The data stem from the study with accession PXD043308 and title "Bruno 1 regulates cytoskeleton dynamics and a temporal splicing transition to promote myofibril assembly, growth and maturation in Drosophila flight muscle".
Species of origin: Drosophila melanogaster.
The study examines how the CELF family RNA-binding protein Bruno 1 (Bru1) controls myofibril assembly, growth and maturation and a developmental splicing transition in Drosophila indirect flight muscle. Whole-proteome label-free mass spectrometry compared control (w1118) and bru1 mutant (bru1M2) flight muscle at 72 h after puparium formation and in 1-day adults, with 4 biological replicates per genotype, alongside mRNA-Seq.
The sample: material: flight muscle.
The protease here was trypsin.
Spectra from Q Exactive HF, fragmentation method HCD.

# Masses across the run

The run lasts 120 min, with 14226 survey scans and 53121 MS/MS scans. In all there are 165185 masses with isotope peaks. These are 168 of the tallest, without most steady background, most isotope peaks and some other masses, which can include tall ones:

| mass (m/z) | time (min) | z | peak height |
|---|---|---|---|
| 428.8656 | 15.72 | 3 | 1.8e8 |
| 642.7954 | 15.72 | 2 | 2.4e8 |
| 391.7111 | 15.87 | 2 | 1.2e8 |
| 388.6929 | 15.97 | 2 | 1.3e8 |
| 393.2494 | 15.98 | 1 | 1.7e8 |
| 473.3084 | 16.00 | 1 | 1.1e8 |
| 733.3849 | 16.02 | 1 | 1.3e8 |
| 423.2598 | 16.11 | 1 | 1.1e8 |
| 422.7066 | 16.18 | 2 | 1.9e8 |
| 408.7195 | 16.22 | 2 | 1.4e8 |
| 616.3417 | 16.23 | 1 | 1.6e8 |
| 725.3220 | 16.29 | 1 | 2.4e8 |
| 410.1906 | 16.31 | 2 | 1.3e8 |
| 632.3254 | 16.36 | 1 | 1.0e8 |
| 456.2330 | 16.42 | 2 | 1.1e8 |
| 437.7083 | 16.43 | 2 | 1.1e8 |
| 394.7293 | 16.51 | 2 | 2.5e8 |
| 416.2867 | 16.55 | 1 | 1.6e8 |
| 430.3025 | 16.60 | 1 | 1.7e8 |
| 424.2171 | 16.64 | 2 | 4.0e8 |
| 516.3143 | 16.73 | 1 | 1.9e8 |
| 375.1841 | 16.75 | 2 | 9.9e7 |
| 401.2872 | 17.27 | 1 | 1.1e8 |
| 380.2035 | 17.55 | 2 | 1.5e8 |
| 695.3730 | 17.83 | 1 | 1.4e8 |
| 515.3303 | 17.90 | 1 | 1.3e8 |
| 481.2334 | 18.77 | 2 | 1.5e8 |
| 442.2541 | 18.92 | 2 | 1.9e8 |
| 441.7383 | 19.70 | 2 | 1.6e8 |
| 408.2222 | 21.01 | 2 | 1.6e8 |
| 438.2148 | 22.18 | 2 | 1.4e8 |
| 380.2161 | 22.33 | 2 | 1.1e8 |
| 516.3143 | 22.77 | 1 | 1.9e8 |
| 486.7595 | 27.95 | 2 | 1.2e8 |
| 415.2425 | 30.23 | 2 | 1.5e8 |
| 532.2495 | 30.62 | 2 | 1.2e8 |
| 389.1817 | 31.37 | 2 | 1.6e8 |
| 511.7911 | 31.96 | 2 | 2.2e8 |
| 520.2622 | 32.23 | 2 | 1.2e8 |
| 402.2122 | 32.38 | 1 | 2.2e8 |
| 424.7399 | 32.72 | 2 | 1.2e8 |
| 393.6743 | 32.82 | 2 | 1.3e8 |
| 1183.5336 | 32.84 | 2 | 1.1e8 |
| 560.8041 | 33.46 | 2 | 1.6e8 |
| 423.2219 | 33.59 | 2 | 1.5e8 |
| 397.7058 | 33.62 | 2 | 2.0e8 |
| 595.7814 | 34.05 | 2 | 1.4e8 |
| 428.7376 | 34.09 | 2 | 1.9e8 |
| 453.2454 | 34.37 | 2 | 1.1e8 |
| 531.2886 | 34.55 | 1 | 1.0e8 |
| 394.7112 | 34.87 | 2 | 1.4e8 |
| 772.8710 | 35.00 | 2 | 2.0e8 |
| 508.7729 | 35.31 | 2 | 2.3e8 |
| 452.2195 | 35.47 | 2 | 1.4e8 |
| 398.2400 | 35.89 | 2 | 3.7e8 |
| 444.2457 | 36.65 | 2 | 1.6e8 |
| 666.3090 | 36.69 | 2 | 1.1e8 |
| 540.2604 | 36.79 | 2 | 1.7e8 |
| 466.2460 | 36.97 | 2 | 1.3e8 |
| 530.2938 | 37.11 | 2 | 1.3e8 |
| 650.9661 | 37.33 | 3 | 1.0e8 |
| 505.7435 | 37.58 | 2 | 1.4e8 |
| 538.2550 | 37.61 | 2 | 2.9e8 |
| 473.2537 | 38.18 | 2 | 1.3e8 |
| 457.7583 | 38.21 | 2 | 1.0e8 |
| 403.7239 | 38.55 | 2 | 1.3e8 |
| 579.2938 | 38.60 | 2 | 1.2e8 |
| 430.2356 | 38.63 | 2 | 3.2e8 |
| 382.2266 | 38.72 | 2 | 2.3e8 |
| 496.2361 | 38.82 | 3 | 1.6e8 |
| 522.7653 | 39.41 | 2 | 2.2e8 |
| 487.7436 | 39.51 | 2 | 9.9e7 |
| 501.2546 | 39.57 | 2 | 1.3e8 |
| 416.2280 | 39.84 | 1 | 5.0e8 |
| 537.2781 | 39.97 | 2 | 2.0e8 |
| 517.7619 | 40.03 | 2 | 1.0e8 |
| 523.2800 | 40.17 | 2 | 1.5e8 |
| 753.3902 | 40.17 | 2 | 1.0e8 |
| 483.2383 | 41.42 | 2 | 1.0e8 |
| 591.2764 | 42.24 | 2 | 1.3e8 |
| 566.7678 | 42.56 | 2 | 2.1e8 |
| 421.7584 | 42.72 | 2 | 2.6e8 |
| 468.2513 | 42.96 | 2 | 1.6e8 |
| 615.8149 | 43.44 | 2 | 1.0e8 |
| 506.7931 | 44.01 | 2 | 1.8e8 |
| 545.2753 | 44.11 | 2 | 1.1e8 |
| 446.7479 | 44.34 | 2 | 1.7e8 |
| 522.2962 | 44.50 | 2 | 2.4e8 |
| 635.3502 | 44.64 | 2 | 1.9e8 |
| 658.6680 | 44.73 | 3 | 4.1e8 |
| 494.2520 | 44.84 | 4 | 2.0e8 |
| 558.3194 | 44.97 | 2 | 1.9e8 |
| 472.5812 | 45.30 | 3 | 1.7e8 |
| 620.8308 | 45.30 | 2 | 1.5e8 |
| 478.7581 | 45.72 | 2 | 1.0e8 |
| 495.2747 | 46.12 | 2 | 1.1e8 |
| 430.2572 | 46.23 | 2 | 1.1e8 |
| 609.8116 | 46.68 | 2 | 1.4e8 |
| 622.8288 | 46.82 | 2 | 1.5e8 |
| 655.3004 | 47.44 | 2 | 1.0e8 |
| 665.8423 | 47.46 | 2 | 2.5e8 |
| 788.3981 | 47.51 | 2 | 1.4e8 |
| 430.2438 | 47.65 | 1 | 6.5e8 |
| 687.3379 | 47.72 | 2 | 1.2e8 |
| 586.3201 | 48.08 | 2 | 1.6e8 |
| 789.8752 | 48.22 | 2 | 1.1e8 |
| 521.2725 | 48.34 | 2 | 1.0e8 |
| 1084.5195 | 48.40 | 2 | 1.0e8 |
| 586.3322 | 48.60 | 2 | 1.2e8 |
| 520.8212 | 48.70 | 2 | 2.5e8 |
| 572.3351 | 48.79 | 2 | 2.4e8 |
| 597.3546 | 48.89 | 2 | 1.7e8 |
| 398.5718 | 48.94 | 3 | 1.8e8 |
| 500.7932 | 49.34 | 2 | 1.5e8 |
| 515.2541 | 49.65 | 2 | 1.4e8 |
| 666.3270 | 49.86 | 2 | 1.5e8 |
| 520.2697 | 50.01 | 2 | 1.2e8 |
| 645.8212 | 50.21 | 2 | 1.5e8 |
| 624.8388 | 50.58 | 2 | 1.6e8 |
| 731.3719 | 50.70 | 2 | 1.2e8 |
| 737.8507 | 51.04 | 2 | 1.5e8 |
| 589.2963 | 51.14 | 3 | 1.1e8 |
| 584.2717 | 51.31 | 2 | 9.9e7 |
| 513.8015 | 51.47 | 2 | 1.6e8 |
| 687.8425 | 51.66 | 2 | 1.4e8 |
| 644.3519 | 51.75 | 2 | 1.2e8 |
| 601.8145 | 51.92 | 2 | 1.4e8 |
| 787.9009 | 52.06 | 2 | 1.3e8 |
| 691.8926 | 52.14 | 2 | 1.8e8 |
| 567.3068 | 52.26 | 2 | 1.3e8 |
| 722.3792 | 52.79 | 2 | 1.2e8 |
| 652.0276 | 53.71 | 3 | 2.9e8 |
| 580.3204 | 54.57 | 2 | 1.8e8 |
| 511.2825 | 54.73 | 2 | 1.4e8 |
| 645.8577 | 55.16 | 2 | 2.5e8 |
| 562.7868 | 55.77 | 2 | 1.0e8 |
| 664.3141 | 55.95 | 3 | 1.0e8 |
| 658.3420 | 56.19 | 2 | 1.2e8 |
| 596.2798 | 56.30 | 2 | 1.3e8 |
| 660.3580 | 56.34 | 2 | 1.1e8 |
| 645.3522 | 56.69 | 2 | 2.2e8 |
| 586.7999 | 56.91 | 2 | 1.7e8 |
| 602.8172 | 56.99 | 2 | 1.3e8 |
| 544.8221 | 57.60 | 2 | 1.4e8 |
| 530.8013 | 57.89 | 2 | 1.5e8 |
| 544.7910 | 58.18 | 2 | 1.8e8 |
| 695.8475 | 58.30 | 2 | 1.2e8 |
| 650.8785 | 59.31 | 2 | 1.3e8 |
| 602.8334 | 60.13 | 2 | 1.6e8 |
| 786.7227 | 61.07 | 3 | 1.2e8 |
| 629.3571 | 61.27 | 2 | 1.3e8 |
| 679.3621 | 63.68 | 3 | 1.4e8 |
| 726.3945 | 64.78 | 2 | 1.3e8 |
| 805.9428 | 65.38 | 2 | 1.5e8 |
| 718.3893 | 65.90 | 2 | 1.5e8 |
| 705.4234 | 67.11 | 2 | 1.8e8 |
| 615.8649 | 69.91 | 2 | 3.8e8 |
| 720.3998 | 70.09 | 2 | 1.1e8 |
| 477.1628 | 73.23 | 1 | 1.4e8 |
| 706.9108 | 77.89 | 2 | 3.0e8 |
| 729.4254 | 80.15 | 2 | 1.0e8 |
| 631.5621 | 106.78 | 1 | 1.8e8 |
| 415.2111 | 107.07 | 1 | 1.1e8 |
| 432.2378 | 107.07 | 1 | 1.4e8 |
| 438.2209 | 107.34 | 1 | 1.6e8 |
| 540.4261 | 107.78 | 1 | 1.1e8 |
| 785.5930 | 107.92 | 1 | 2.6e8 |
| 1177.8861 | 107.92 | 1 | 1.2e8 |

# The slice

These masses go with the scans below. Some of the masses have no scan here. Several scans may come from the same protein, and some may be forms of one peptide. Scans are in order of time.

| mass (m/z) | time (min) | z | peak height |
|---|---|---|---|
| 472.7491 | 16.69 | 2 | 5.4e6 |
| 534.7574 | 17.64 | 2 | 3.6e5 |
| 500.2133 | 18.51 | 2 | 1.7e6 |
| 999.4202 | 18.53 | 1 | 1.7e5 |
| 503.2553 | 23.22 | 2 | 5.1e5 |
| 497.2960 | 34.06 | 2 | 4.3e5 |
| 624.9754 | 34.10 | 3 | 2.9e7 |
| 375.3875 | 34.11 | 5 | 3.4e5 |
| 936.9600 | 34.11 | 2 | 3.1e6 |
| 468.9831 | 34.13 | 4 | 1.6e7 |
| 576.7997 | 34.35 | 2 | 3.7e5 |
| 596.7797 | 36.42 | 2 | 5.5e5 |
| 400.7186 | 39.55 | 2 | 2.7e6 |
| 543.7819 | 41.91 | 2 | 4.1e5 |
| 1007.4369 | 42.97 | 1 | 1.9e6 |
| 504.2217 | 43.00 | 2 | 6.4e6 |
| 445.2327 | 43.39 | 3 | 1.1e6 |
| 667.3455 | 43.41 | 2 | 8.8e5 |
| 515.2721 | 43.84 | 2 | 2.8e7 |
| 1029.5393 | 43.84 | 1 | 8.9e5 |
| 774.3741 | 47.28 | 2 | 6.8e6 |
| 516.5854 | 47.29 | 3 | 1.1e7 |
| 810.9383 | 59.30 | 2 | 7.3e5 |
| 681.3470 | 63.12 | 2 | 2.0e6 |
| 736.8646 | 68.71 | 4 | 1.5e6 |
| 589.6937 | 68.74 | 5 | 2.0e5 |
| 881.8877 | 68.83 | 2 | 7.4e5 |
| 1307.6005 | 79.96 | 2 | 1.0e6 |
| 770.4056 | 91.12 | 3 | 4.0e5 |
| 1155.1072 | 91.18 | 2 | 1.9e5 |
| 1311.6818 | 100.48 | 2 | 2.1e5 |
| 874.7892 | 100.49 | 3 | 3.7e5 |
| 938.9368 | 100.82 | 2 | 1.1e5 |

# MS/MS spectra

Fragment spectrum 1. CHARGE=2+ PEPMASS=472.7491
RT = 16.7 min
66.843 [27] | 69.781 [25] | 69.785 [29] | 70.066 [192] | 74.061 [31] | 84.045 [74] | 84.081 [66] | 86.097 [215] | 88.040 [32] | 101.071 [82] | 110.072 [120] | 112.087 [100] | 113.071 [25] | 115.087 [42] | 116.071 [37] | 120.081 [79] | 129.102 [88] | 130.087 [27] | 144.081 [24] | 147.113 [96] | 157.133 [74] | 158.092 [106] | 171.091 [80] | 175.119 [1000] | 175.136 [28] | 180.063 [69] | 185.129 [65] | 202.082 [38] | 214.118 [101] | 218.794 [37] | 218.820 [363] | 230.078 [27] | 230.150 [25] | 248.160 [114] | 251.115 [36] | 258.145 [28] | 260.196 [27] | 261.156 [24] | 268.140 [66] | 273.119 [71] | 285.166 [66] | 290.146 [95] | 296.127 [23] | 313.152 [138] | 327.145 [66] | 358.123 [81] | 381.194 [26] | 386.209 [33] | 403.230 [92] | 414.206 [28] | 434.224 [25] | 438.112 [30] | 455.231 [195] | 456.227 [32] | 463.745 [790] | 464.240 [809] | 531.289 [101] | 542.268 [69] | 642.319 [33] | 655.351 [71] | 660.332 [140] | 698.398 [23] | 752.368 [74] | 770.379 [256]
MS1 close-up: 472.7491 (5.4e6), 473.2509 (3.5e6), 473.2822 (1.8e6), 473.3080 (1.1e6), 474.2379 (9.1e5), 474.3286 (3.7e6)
Peaks accounted for:
- y1, 175.119
- y2, 290.146
- y3, 403.230
- y4, 531.289
- y5, 660.332
- b2, 285.166
- b3, 414.206
- b4, 542.268
- b5, 655.351
- b6, 770.379
- y1-NH3, 158.092
- y2-NH3, 273.119
- y5-H2O, 642.319
- b2-NH3, 268.140
- b6-H2O, 752.368
- a1, 101.071
- p-H2O^2, 463.745
- p-NH3^2, 464.240
- immonium E-H2O, 84.045
- immonium L/I, 86.097
- immonium D, 88.040
- immonium R-NH3, 112.087
Match: QREQLDR
Confidence: firm

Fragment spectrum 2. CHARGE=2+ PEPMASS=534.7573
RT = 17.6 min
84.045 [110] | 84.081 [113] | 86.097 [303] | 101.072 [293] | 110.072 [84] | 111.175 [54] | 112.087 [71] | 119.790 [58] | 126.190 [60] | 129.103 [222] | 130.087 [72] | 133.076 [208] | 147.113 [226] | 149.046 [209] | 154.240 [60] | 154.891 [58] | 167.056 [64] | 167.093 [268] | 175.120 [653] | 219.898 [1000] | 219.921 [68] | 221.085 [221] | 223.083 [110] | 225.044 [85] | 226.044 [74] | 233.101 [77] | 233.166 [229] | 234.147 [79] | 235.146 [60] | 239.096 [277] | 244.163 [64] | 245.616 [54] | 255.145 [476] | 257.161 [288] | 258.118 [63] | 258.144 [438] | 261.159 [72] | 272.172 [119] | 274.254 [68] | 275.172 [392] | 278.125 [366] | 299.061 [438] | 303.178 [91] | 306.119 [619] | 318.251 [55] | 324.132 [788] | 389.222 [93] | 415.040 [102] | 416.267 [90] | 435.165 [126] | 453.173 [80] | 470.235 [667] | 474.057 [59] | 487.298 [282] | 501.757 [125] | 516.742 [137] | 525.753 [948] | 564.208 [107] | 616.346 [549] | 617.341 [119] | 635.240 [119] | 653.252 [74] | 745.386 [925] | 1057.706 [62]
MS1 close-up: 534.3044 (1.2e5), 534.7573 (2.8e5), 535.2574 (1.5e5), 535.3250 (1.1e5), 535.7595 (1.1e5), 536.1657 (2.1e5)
Peaks accounted for:
- y1, 175.120
- y2, 303.178
- y3, 416.267
- y4, 487.298
- y5, 616.346
- y6, 745.386
- y7^2, 470.235
- b2, 324.132
- b3, 453.173
- b5, 653.252
- b2-H2O, 306.119
- b3-H2O, 435.165
- b4-H2O, 564.208
- b5-H2O, 635.240
- p-H2O^2, 525.753
- immonium E-H2O, 84.045
- immonium L/I, 86.097
- immonium Q, 101.072
- immonium H, 110.072
- immonium R-NH3, 112.087
Match: EH(+57.02)EEAIQR
Confidence: fair

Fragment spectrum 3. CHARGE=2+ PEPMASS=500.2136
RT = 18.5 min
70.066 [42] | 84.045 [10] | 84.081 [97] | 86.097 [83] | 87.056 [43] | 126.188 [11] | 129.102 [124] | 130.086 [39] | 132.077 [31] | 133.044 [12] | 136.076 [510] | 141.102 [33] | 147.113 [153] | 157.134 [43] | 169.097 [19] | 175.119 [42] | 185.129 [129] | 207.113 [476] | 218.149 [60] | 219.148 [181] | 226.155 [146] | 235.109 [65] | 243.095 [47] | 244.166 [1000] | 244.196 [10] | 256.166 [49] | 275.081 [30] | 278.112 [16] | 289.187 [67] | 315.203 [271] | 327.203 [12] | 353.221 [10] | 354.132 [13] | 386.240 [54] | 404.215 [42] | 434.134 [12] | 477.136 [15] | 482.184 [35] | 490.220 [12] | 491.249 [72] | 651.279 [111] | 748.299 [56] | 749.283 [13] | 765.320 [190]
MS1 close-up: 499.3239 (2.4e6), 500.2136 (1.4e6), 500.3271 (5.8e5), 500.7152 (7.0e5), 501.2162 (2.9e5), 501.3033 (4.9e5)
Peaks accounted for:
- y1, 147.113
- y2, 218.149
- y3, 289.187
- y4, 404.215
- y5, 491.249
- y6, 651.279
- y7, 765.320
- b2, 235.109
- y1-H2O, 129.102
- y1-NH3, 130.086
- y7-NH3, 748.299
- a2, 207.113
- int(NC(+57.02)), 275.081
- int(YN), 278.112
- int(C(+57.02)SDA), 434.134
- immonium K-NH3, 84.081
- immonium N, 87.056
- immonium C(cam), 133.044
- immonium Y, 136.076
Match: AYNC(+57.02)SDAAK
Confidence: firm

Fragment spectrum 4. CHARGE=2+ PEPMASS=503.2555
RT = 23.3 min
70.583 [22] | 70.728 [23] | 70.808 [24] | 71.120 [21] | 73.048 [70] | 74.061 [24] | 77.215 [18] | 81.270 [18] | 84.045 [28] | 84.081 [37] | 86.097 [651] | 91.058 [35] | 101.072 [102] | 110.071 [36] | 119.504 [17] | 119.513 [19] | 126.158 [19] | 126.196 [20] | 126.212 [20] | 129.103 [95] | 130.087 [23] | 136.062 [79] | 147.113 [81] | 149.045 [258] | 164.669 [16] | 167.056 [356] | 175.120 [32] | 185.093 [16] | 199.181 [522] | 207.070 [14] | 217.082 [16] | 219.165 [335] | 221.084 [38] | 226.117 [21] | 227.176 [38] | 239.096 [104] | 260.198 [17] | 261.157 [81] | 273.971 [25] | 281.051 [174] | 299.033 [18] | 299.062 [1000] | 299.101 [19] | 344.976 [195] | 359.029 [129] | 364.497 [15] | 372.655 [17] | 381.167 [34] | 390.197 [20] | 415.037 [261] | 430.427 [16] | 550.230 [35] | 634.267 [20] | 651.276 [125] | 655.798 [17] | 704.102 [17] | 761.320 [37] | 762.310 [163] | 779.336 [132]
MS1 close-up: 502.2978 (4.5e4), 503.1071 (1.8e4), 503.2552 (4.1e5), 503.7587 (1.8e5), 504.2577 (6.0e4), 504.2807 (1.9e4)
Peaks accounted for:
- y1, 147.113
- y2, 261.157
- y3, 390.197
- y4, 550.230
- y5, 651.276
- y6, 779.336
- b2, 227.176
- y1-H2O, 129.103
- y1-NH3, 130.087
- y6-H2O, 761.320
- y6-NH3, 762.310
- y6-H2O^2, 381.167
- a2, 199.181
- immonium T, 74.061
- immonium E-H2O, 84.045
- immonium K-NH3, 84.081
- immonium L/I, 86.097
- immonium Q, 101.072
Match: LIQTC(+57.02)ENK
Confidence: firm

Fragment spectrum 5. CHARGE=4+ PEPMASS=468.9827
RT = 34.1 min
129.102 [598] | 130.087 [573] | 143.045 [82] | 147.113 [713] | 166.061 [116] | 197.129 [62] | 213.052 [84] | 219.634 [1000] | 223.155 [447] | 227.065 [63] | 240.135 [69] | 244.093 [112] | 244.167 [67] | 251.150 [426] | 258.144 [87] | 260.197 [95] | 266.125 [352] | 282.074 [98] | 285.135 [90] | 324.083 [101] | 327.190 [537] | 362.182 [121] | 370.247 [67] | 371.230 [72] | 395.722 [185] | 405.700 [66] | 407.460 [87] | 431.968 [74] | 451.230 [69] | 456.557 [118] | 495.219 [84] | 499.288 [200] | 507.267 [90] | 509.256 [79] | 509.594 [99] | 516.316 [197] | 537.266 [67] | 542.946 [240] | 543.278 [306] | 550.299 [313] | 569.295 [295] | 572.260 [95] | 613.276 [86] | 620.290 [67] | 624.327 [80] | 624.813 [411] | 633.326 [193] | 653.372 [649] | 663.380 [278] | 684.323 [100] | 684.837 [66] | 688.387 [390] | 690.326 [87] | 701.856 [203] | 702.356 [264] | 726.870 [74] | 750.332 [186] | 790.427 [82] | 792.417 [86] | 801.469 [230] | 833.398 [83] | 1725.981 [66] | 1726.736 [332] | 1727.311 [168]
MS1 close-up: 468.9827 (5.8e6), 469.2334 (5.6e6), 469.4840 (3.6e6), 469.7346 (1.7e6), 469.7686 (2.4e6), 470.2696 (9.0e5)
Peaks accounted for:
- y1, 147.113
- y2, 260.197
- y4, 516.316
- y5, 653.372
- y5^2, 327.190
- y6, 790.427
- y6^2, 395.722
- y9^2, 569.295
- y10^2, 633.326
- y11^2, 701.856
- y1-H2O, 129.102
- y1-NH3, 130.087
- y3-H2O, 370.247
- y3-NH3, 371.230
- y4-NH3, 499.288
- y10-H2O^2, 624.327
- y10-NH3^2, 624.813
- b2-NH3, 213.052
- int(QIHQ), 507.267
- y11^2 13C, 702.356
Match: NDQIHQAEFHHQQIK
Confidence: firm

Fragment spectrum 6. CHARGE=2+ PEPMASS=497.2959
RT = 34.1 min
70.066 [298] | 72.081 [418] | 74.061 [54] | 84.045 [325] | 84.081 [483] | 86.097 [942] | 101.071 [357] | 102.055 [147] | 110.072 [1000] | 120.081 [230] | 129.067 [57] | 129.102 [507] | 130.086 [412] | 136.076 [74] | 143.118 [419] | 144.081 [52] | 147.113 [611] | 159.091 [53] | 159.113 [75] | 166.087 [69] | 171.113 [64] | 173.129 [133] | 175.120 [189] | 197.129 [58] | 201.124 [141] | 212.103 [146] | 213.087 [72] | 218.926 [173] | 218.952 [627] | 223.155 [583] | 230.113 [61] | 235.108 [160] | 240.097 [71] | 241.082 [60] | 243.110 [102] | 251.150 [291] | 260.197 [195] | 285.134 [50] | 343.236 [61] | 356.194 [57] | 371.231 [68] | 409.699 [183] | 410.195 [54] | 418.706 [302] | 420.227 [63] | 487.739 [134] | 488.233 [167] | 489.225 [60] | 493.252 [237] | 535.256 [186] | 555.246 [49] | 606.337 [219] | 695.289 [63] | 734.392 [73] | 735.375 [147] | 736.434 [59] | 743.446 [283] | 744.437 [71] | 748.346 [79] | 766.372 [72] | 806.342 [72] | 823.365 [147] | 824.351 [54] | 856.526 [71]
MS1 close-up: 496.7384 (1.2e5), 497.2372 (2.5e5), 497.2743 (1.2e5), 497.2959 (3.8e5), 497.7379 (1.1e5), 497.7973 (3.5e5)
Peaks accounted for:
- y1, 147.113
- y2, 260.197
- y6, 743.446
- y7, 856.526
- b2, 251.150
- b4, 493.252
- b5, 606.337
- b6, 734.392
- y1-H2O, 129.102
- y1-NH3, 130.086
- y3-NH3, 371.231
- a2, 223.155
- int(INQ), 356.194
- immonium Q-NH3, 84.045
- immonium K-NH3, 84.081
- immonium L/I, 86.097
- immonium Q, 101.071
- immonium H, 110.072
Match: HINQIQLK
Confidence: firm

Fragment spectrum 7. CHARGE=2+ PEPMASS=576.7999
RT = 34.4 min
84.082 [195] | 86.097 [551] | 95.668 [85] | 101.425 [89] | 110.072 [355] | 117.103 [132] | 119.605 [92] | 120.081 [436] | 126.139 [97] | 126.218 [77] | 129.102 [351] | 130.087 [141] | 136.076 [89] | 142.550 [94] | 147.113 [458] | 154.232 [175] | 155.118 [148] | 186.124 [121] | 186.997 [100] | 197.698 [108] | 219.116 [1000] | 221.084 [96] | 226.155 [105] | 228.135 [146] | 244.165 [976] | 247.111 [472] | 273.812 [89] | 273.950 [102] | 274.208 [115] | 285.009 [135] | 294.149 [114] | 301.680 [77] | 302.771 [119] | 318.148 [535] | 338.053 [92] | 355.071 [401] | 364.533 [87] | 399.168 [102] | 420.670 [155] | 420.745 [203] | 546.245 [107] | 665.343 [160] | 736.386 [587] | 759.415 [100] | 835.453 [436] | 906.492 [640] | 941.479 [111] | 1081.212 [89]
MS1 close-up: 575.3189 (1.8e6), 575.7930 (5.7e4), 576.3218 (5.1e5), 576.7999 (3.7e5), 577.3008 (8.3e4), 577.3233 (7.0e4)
Peaks accounted for:
- y1, 147.113
- y7, 665.343
- y8, 736.386
- y9, 835.453
- y10, 906.492
- b2, 247.111
- b3, 318.148
- y1-H2O, 129.102
- y1-NH3, 130.087
- a2, 219.116
- immonium K-NH3, 84.082
- immonium L/I, 86.097
Match: M(+15.99)VAVASSSGSLK
Confidence: good

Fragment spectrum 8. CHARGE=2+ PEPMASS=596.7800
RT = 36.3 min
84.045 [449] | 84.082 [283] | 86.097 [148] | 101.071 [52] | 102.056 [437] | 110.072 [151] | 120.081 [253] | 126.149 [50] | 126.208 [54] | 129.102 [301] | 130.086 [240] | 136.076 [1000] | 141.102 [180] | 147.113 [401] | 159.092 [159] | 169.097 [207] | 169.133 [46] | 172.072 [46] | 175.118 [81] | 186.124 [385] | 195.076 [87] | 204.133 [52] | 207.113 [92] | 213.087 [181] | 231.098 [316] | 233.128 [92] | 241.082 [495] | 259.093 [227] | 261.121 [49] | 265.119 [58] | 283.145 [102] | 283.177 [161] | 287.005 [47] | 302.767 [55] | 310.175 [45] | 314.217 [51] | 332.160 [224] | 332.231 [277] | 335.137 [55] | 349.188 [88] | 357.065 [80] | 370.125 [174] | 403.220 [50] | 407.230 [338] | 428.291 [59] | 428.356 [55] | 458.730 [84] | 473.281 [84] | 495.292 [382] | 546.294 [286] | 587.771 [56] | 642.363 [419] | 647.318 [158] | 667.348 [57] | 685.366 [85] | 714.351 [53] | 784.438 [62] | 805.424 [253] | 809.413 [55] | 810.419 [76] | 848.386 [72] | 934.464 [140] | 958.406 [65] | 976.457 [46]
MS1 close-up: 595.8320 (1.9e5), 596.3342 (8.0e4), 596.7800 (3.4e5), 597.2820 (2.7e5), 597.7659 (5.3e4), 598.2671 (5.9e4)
Peaks accounted for:
- y1, 147.113
- y2, 332.231
- y3, 495.292
- y4, 642.363
- y5, 805.424
- y5^2, 403.220
- y6, 934.464
- b2, 259.093
- y1-H2O, 129.102
- y1-NH3, 130.086
- y2-H2O, 314.217
- y6-H2O^2, 458.730
- b2-H2O, 241.082
- b3-H2O, 370.125
- a1, 102.056
- a2, 231.098
- p-H2O^2, 587.771
- int(YK(+57.02)), 349.188
- immonium E-H2O, 84.045
- immonium K-NH3, 84.082
- immonium F, 120.081
- immonium Y, 136.076
Match: EEEYFYK(+57.02)K
Confidence: fair

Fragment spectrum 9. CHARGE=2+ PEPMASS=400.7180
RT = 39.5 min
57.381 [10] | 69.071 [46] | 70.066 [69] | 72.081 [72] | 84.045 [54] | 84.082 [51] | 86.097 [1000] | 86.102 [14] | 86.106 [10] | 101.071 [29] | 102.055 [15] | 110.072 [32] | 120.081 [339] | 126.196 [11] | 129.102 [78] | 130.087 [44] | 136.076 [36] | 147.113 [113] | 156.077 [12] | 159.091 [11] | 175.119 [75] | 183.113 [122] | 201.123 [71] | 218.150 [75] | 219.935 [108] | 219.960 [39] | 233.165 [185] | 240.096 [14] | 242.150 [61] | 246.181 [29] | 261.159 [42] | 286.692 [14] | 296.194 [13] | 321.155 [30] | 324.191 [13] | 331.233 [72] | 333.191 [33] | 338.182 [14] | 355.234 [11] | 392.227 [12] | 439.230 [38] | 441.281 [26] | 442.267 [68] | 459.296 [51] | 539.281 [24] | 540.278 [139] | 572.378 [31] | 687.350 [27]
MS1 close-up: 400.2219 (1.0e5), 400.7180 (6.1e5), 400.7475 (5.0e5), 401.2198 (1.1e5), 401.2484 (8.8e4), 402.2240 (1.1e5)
Peaks accounted for:
- y1, 147.113
- y2, 261.159
- y6, 687.350
- b2, 201.123
- b5, 540.278
- y1-H2O, 129.102
- y1-NH3, 130.087
- b2-H2O, 183.113
- immonium P, 70.066
- immonium Q-NH3, 84.045
- immonium K-NH3, 84.082
- immonium L/I, 86.097
- immonium Q, 101.071
Match: LSPQNNK
Confidence: tentative

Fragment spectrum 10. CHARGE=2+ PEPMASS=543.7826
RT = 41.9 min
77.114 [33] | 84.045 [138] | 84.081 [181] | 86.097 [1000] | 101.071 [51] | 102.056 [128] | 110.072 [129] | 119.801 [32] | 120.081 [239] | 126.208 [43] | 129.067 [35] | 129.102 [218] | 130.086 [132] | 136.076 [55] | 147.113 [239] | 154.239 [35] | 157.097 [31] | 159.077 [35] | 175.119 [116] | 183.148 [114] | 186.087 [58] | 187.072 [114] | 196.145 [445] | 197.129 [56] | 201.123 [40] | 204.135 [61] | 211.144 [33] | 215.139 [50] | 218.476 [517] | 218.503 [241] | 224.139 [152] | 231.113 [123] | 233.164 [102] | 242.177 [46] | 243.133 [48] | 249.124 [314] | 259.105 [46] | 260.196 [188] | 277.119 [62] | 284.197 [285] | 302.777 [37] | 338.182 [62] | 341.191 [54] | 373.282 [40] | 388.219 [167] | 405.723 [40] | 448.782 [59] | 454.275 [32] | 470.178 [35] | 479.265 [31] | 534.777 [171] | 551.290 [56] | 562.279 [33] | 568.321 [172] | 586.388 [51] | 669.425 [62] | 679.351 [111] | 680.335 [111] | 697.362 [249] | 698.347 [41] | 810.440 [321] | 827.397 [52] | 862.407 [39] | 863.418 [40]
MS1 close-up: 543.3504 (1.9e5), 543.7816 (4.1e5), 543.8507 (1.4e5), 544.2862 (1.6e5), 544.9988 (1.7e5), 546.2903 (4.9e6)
Peaks accounted for:
- y1, 147.113
- y2, 341.191
- y3, 454.275
- y4, 568.321
- y5, 697.362
- y6, 810.440
- y6^2, 405.723
- y7^2, 479.265
- b2, 277.119
- y1-H2O, 129.102
- y1-NH3, 130.086
- y4-NH3, 551.290
- y5-H2O, 679.351
- y5-NH3, 680.335
- b2-H2O, 259.105
- a1, 102.056
- a2, 249.124
- p-H2O^2, 534.777
- int(LE-CO), 215.139
- int(LE), 243.133
- immonium E-H2O, 84.045
- immonium K-NH3, 84.081
- immonium L/I, 86.097
- immonium H, 110.072
- immonium F, 120.081
Match: EFLENLH(+57.02)K
Confidence: fair

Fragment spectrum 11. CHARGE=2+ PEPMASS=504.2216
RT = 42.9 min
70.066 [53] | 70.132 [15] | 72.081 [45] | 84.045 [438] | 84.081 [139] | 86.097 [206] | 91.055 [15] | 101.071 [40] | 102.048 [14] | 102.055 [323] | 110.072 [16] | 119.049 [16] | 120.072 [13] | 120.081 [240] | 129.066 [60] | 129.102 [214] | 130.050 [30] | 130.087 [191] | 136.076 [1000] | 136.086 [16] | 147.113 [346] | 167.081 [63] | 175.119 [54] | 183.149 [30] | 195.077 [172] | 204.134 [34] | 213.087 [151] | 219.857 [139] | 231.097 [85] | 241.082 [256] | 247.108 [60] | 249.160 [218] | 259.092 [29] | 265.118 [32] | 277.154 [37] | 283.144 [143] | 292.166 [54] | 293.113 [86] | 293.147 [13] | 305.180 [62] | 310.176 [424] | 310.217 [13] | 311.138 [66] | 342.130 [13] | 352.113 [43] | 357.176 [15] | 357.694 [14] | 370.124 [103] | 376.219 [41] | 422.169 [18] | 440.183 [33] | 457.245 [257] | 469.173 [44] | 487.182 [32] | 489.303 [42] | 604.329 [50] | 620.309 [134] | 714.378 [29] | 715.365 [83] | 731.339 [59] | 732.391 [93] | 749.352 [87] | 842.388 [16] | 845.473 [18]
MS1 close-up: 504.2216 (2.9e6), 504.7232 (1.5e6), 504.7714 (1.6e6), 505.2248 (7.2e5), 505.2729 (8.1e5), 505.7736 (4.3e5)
Peaks accounted for:
- y1, 147.113
- y2, 310.176
- y3, 457.245
- y4, 620.309
- y5, 749.352
- b2, 259.092
- y1-H2O, 129.102
- y1-NH3, 130.087
- y2-H2O, 292.166
- y2-NH3, 293.147
- y5-H2O, 731.339
- b2-H2O, 241.082
- b3-H2O, 370.124
- a1, 102.055
- a2, 231.097
- int(EY-CO), 265.118
- int(YF-CO), 283.144
- int(EY), 293.113
- int(YF), 311.138
- int(EYF-H2O), 422.169
- int(EYF), 440.183
- immonium E-H2O, 84.045
- immonium K-NH3, 84.081
- immonium F, 120.081
- immonium Y, 136.076
Match: EEEYFYK
Confidence: firm
Likely also present: YLQDLATGK (2+, m/z 504.77): y2 204.134, b2 277.154, y3 305.180, y4 376.219, y5 489.303, y6 604.329, y7 732.391, y8 845.473

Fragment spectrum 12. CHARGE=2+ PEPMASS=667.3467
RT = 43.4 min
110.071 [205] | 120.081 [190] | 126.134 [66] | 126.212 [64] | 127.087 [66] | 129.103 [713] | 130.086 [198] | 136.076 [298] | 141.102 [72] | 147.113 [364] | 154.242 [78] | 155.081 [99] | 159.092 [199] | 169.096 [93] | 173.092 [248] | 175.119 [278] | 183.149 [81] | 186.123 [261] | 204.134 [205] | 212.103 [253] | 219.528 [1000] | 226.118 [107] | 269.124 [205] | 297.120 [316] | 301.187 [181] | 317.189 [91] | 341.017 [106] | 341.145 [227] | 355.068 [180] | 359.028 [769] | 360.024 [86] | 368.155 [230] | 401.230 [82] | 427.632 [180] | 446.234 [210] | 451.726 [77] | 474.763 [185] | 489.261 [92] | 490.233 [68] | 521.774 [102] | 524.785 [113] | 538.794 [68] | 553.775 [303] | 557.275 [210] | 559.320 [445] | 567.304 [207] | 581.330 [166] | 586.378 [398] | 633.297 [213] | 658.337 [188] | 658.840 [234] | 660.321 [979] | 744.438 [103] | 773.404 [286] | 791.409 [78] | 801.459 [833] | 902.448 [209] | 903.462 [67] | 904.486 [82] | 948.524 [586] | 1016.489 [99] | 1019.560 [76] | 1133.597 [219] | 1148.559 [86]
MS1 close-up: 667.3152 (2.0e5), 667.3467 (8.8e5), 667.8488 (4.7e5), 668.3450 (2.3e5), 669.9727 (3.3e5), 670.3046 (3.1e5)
Peaks accounted for:
- y1, 175.119
- y3, 317.189
- y4, 446.234
- y5, 559.320
- y6, 744.438
- y7, 801.459
- y7^2, 401.230
- y8, 948.524
- y8^2, 474.763
- y9, 1019.560
- y10^2, 538.794
- y11, 1133.597
- y11^2, 567.304
- b4-H2O, 297.120
- b5-H2O, 368.155
- a2, 173.092
- p-H2O^2, 658.337
- p-NH3^2, 658.840
- immonium F, 120.081
Match: EAGGAFGK(+57.02)LEAAR
Confidence: good

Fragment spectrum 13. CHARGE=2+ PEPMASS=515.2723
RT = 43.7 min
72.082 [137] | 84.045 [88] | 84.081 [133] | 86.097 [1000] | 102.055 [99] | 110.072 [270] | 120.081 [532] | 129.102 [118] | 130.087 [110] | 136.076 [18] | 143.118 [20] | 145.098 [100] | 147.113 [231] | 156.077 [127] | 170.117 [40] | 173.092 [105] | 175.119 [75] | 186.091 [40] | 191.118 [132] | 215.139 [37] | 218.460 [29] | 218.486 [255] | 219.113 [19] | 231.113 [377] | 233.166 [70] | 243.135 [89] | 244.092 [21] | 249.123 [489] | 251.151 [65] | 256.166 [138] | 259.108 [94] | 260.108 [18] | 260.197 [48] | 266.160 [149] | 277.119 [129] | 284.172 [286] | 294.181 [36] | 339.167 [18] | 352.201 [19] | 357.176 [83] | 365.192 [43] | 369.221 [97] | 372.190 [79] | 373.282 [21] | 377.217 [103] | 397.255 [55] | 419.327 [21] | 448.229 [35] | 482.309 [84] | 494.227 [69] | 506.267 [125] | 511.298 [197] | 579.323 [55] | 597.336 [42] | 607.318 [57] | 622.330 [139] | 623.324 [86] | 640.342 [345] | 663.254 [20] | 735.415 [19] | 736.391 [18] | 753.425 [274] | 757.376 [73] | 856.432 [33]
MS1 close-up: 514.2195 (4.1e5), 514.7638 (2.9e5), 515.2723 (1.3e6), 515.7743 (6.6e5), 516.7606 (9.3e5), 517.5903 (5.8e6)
Peaks accounted for:
- y1, 147.113
- y2, 284.172
- y3, 397.255
- y4, 511.298
- y5, 640.342
- y6, 753.425
- y6^2, 377.217
- b2, 277.119
- y1-H2O, 129.102
- y1-NH3, 130.087
- y2-H2O, 266.160
- y5-H2O, 622.330
- y6-H2O, 735.415
- b2-H2O, 259.108
- b3-H2O, 372.190
- a1, 102.055
- a2, 249.123
- p-H2O^2, 506.267
- int(LE-CO), 215.139
- int(LE), 243.135
- int(EN), 244.092
- int(LH), 251.151
- int(LEN-H2O), 339.167
- int(LEN), 357.176
- int(NLH), 365.192
- immonium E-H2O, 84.045
- immonium K-NH3, 84.081
- immonium L/I, 86.097
- immonium H, 110.072
- immonium F, 120.081
Match: EFLENLHK
Confidence: firm

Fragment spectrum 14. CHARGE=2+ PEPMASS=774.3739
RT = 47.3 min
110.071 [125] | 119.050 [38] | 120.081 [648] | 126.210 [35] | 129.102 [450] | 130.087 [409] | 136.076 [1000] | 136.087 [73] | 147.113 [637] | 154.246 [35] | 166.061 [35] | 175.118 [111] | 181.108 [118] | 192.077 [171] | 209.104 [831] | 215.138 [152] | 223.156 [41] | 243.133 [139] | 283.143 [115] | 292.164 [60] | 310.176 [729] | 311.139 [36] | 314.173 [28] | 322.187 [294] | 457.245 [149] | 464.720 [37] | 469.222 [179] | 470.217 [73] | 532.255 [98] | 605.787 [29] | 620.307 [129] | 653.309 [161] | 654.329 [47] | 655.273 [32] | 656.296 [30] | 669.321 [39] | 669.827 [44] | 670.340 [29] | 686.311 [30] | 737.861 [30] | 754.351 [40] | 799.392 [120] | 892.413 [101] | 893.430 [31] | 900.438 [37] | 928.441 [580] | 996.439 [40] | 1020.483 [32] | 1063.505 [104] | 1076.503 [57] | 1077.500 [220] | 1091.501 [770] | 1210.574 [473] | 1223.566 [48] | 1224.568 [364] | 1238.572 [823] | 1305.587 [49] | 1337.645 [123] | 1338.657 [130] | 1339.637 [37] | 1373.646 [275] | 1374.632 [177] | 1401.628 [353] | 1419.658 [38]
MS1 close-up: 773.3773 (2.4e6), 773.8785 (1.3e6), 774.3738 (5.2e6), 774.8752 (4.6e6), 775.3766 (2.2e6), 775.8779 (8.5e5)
Relative to scan 11, this peptide measures about 540.30 Da heavier. The peaks in common include that scan's y1, y2, y3 and y4. Shifted by that mass: scan 11's b2 to 799.392 (b7 here).
Peaks accounted for:
- y1, 147.113
- y2, 310.176
- y3, 457.245
- y4, 620.307
- y10^2, 653.309
- b2, 243.133
- b3, 314.173
- b6, 670.340
- b7, 799.392
- b8, 928.441
- b8^2, 464.720
- b9, 1091.501
- b10, 1238.572
- b11, 1401.628
- y1-H2O, 129.102
- y1-NH3, 130.087
- y2-H2O, 292.164
- a2, 215.138
- a8, 900.438
- a9, 1063.505
- a10, 1210.574
- a11, 1373.646
- int(YF-CO), 283.143
- int(YF), 311.139
- immonium F, 120.081
- immonium Y, 136.076
Match: LEAAREEEYFYK
Confidence: firm

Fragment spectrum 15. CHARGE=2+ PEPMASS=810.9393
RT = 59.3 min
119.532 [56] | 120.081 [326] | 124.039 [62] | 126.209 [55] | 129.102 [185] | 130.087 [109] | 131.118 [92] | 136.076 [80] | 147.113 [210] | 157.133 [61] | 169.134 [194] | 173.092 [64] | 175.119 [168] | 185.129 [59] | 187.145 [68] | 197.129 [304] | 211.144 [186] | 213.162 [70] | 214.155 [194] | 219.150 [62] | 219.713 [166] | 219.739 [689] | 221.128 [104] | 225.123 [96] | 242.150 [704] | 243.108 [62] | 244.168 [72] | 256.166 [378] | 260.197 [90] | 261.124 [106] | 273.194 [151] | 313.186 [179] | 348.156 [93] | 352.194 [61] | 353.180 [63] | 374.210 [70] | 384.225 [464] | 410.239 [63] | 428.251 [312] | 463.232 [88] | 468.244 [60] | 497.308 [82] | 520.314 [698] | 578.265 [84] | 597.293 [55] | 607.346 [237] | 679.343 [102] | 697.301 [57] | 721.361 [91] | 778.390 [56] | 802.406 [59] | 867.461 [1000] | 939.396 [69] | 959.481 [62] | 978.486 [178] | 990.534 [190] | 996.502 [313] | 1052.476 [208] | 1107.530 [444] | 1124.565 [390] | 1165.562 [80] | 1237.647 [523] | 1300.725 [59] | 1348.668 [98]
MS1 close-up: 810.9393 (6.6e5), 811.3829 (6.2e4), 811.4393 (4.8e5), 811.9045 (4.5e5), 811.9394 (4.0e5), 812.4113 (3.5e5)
Peaks accounted for:
- y1, 147.113
- y2, 260.197
- y4, 520.314
- y5, 607.346
- y7, 867.461
- y8, 996.502
- y9, 1124.565
- y10, 1237.647
- b3, 256.166
- b4, 384.225
- b5, 497.308
- y1-H2O, 129.102
- y1-NH3, 130.087
- y8-H2O, 978.486
- y9-NH3, 1107.530
- y11-NH3, 1348.668
- int(AI-CO), 157.133
- int(AI), 185.129
- int(IQ-CO), 214.155
- int(IQ), 242.150
- int(PY), 261.124
- int(AIQ), 313.186
- int(PYS), 348.156
- int(PYL), 374.210
- int(IQEP), 468.244
- int(PYSPYL), 721.361
- immonium Y, 136.076
Match: AAIQIQEPYSPYLK
Confidence: firm

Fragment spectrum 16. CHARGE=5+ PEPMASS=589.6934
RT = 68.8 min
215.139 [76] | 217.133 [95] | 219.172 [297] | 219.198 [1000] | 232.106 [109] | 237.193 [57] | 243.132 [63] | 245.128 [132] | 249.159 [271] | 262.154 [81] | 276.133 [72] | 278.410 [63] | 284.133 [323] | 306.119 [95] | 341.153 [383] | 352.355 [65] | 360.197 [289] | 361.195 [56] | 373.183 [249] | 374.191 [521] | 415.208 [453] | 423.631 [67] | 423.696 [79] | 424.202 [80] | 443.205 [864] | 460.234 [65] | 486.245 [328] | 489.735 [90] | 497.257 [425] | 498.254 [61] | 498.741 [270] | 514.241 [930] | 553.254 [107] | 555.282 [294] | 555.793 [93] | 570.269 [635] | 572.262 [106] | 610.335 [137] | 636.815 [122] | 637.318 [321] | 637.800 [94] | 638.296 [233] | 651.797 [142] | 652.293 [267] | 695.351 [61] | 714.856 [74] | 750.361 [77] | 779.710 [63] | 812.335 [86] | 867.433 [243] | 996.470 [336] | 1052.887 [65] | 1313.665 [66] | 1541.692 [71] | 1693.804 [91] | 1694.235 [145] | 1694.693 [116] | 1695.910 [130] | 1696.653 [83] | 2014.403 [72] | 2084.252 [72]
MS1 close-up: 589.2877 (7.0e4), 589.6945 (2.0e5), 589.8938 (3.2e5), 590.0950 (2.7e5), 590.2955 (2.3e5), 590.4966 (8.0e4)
Peaks accounted for:
- y3, 360.197
- y4, 497.257
- y5, 610.335
- y7, 867.433
- y8, 996.470
- y8^2, 498.741
- y9^2, 555.282
- y10^2, 636.815
- y12^2, 714.856
- b6, 812.335
- b9^2, 570.269
- b10^2, 651.797
- y6-NH3^2, 361.195
- y8-H2O^2, 489.735
- b12-NH3^2, 750.361
Match: PYNHYHLVDYLTGVYLEEQLHGQR
Confidence: good

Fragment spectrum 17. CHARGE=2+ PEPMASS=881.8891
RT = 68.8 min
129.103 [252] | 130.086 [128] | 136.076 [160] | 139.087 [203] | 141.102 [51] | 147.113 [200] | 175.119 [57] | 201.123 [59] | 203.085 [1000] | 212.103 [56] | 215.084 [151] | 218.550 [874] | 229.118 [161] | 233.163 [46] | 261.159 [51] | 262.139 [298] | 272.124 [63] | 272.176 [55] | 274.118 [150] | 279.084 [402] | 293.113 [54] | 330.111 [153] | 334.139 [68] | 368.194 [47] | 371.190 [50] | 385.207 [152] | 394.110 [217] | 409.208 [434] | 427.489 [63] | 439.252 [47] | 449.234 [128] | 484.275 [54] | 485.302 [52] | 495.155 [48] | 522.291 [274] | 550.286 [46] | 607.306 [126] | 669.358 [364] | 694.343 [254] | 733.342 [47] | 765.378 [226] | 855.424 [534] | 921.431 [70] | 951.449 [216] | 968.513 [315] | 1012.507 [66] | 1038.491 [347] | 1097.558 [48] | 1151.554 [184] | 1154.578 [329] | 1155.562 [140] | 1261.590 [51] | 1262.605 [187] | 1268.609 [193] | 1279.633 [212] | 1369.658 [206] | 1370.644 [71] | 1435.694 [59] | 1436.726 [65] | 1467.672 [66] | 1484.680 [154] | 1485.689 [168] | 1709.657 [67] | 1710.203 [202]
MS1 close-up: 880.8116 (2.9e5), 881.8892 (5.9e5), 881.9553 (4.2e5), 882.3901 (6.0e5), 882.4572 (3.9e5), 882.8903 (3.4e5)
Peaks accounted for:
- y1, 147.113
- y2, 262.139
- y3, 409.208
- y4, 522.291
- y5, 669.358
- y7, 855.424
- y8, 968.513
- y9, 1097.558
- y10, 1154.578
- y11, 1268.609
- y12, 1369.658
- y13, 1484.680
- b2, 279.084
- b3, 394.110
- b4, 495.155
- y1-H2O, 129.103
- y1-NH3, 130.086
- y13-NH3, 1467.672
- b2-CH4SO, 215.084
- b3-CH4SO, 330.111
- int(GEF), 334.139
- y13 13C, 1485.689
Match: M(+15.99)MDTNGELGEFLFDK
Confidence: tentative
Other contenders: MM(+15.99)DTNGELGEFLFDK (tentative)
Likely also present: LDVGVQLSWASGTSNTK (2+, m/z 881.95): b2 229.118, b4 385.207, y4 449.234, b5 484.275, y5 550.286, y6 607.306, y8 765.378, y9 951.449, y12 1279.633

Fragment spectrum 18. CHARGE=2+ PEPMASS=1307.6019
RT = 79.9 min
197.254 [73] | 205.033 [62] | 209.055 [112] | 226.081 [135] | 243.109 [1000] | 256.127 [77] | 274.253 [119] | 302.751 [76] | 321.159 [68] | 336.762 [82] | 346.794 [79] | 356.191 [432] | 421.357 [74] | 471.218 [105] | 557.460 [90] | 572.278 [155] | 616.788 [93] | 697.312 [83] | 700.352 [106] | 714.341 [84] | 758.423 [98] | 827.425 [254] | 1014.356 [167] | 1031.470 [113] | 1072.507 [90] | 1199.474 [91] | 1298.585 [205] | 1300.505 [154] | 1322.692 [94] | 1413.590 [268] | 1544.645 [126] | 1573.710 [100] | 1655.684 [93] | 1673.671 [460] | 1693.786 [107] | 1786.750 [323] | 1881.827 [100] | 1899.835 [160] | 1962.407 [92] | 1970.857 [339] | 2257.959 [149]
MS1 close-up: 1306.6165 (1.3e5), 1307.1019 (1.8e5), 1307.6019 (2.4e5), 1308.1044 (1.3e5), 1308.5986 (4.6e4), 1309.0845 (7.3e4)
Peaks accounted for:
- y4, 572.278
- y6, 700.352
- y13, 1573.710
- b2, 243.109
- b3, 356.191
- b17, 1970.857
- b2-NH3, 226.081
- p-NH3^2, 1298.585
Match: NQIQEEINASYQ(+0.98)YLAM(+15.99)GAYFSR at M+1
Confidence: speculative
Other contenders: NQIQEEIN(+0.98)ASYQYLAM(+15.99)GAYFSR at M+1 (speculative)

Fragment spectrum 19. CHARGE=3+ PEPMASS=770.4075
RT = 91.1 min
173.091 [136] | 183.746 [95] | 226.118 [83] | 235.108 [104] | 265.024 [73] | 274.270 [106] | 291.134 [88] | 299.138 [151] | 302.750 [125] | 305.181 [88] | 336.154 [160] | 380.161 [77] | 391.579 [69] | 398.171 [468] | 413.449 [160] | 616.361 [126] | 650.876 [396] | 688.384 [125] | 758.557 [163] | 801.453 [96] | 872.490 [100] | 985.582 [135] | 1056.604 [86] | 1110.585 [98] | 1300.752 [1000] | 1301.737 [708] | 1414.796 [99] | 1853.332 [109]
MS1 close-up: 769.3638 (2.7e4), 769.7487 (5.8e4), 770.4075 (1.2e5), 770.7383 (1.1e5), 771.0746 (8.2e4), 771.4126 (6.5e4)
Peaks accounted for:
- y6, 688.384
- y7, 801.453
- y8, 872.490
- y9, 985.582
- y10, 1056.604
- y12, 1300.752
- y12^2, 650.876
- b2, 173.091
- b3, 336.154
- int(AY), 235.108
- int(AYY), 398.171
Match: TAYYSFYLPFALALHLAGYK
Confidence: good

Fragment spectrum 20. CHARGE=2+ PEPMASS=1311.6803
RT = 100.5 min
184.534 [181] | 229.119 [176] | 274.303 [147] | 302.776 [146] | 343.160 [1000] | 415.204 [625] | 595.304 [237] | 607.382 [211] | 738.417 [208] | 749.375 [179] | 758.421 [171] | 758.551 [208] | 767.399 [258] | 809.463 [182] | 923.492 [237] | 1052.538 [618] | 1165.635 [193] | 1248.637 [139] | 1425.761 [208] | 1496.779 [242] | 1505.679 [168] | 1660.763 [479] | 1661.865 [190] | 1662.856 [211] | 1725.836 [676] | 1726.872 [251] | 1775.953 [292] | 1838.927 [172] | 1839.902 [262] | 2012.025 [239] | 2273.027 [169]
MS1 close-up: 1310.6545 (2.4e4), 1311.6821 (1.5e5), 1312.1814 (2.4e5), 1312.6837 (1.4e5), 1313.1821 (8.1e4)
Peaks accounted for:
- y5, 607.382
- y6, 738.417
- y7, 809.463
- y8, 923.492
- y9, 1052.538
- y10, 1165.635
- y12, 1425.761
- y13, 1496.779
- y15, 1725.836
- y16, 1838.927
- b2, 229.119
- b3, 343.160
- b6-NH3, 595.304
- b8-NH3, 767.399
Match: VENVGLTAINDALM(+15.99)IENAMYAILK
Confidence: firm

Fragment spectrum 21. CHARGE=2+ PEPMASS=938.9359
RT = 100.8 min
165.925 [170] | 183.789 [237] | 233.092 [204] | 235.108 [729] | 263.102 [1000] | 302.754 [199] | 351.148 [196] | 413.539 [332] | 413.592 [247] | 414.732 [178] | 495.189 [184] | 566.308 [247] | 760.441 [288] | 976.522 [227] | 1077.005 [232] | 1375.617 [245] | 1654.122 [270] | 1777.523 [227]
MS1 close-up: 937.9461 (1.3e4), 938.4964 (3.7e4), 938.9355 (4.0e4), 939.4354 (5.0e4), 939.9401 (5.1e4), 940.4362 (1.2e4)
Peaks accounted for:
- y8, 976.522
- b2, 263.102
- b4, 495.189
- a2, 235.108
Match: DFMTFMQNTLQELMK
Confidence: tentative

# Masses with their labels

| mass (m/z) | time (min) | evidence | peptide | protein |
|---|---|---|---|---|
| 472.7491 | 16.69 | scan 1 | QREQLDR | ATP synthase F1 subunit epsilon (Q0E8X8) |
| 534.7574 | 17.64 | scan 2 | EH(+57.02)EEAIQR (uncertain) | ATP synthase F1 subunit epsilon (Q0E8X8), if the peptide is right |
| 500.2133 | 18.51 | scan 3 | AYNC(+57.02)SDAAK | Fpps |
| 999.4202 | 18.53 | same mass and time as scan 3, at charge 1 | AYNC(+57.02)SDAAK | Fpps |
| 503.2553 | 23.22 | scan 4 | LIQTC(+57.02)ENK | Fer1HCH |
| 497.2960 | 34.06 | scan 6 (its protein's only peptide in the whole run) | HINQIQLK | mbo (rests on one peptide) |
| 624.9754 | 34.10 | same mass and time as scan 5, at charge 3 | NDQIHQAEFHHQQIK | ATP synthase F1 subunit epsilon (Q0E8X8) |
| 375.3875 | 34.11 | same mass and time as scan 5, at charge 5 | NDQIHQAEFHHQQIK | ATP synthase F1 subunit epsilon (Q0E8X8) |
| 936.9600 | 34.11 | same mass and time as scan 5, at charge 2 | NDQIHQAEFHHQQIK | ATP synthase F1 subunit epsilon (Q0E8X8) |
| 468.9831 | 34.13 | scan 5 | NDQIHQAEFHHQQIK | ATP synthase F1 subunit epsilon (Q0E8X8) |
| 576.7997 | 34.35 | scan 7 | M(+15.99)VAVASSSGSLK | bgm |
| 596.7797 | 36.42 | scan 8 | EEEYFYK(+57.02)K (uncertain) | ATP synthase F1 subunit epsilon (Q0E8X8), if the peptide is right |
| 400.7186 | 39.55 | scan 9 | LSPQNNK (only a guess) | RE14563p (Q6GKZ8), if the peptide is right |
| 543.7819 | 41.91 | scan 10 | EFLENLH(+57.02)K (uncertain) | ATP synthase F1 subunit epsilon (Q0E8X8), if the peptide is right |
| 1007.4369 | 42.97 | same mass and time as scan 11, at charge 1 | EEEYFYK | ATP synthase F1 subunit epsilon (Q0E8X8) |
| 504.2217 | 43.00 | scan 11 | EEEYFYK | ATP synthase F1 subunit epsilon (Q0E8X8) |
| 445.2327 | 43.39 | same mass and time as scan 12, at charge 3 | EAGGAFGK(+57.02)LEAAR | ATP synthase F1 subunit epsilon (Q0E8X8) |
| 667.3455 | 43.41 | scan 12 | EAGGAFGK(+57.02)LEAAR | ATP synthase F1 subunit epsilon (Q0E8X8) |
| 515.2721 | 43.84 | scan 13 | EFLENLHK | ATP synthase F1 subunit epsilon (Q0E8X8) |
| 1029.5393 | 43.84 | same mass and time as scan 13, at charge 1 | EFLENLHK | ATP synthase F1 subunit epsilon (Q0E8X8) |
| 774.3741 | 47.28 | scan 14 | LEAAREEEYFYK | ATP synthase F1 subunit epsilon (Q0E8X8) |
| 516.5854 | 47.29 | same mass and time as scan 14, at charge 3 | LEAAREEEYFYK | ATP synthase F1 subunit epsilon (Q0E8X8) |
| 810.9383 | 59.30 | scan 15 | AAIQIQEPYSPYLK | bgm |
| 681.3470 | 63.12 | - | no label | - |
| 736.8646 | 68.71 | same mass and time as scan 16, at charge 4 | PYNHYHLVDYLTGVYLEEQLHGQR | Fer1HCH |
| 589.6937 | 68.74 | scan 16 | PYNHYHLVDYLTGVYLEEQLHGQR | Fer1HCH |
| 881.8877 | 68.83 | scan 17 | M(+15.99)MDTNGELGEFLFDK (site uncertain) | Fer1HCH |
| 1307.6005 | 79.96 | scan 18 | NQIQEEINASYQ(+0.98)YLAM(+15.99)GAYFSR at M+1 (only a guess) | Fer1HCH, if the peptide is right |
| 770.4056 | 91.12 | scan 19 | TAYYSFYLPFALALHLAGYK | Fpps |
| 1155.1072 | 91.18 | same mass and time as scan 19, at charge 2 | TAYYSFYLPFALALHLAGYK | Fpps |
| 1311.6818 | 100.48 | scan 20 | VENVGLTAINDALM(+15.99)IENAMYAILK | Fpps |
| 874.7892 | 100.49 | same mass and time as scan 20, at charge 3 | VENVGLTAINDALM(+15.99)IENAMYAILK | Fpps |
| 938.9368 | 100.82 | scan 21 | DFMTFMQNTLQELMK (uncertain) | RE14563p (Q6GKZ8), if the peptide is right |

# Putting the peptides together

- Scans 1, 5, 11, 12, 13 and 14: 6 peptides of ATP synthase F1 subunit epsilon (BcDNA:RE33866, Q0E8X8). These scans cover residues 45-64, 66-72, 75-89 and 100-107 of its 107 residues. Scans 2, 8 and 10 may belong here too.
- Scans 3, 19 and 20: 3 peptides of Farnesyl pyrophosphate synthase (Fpps, Q7KN61). These scans cover residues 104-112, 190-213 and 267-286 of its 419 residues.
- Scans 4, 16 and 17: 3 peptides of Ferritin heavy chain (Fer1HCH, Q7KRU8). These scans cover residues 146-177 and 189-203 of its 205 residues. Scan 18 may belong here too.
- Scans 7 and 15: 2 peptides of Very long-chain-fatty-acid--CoA ligase bubblegum (bgm, Q9V3S9). These scans cover residues 175-188 and 331-342 of its 666 residues.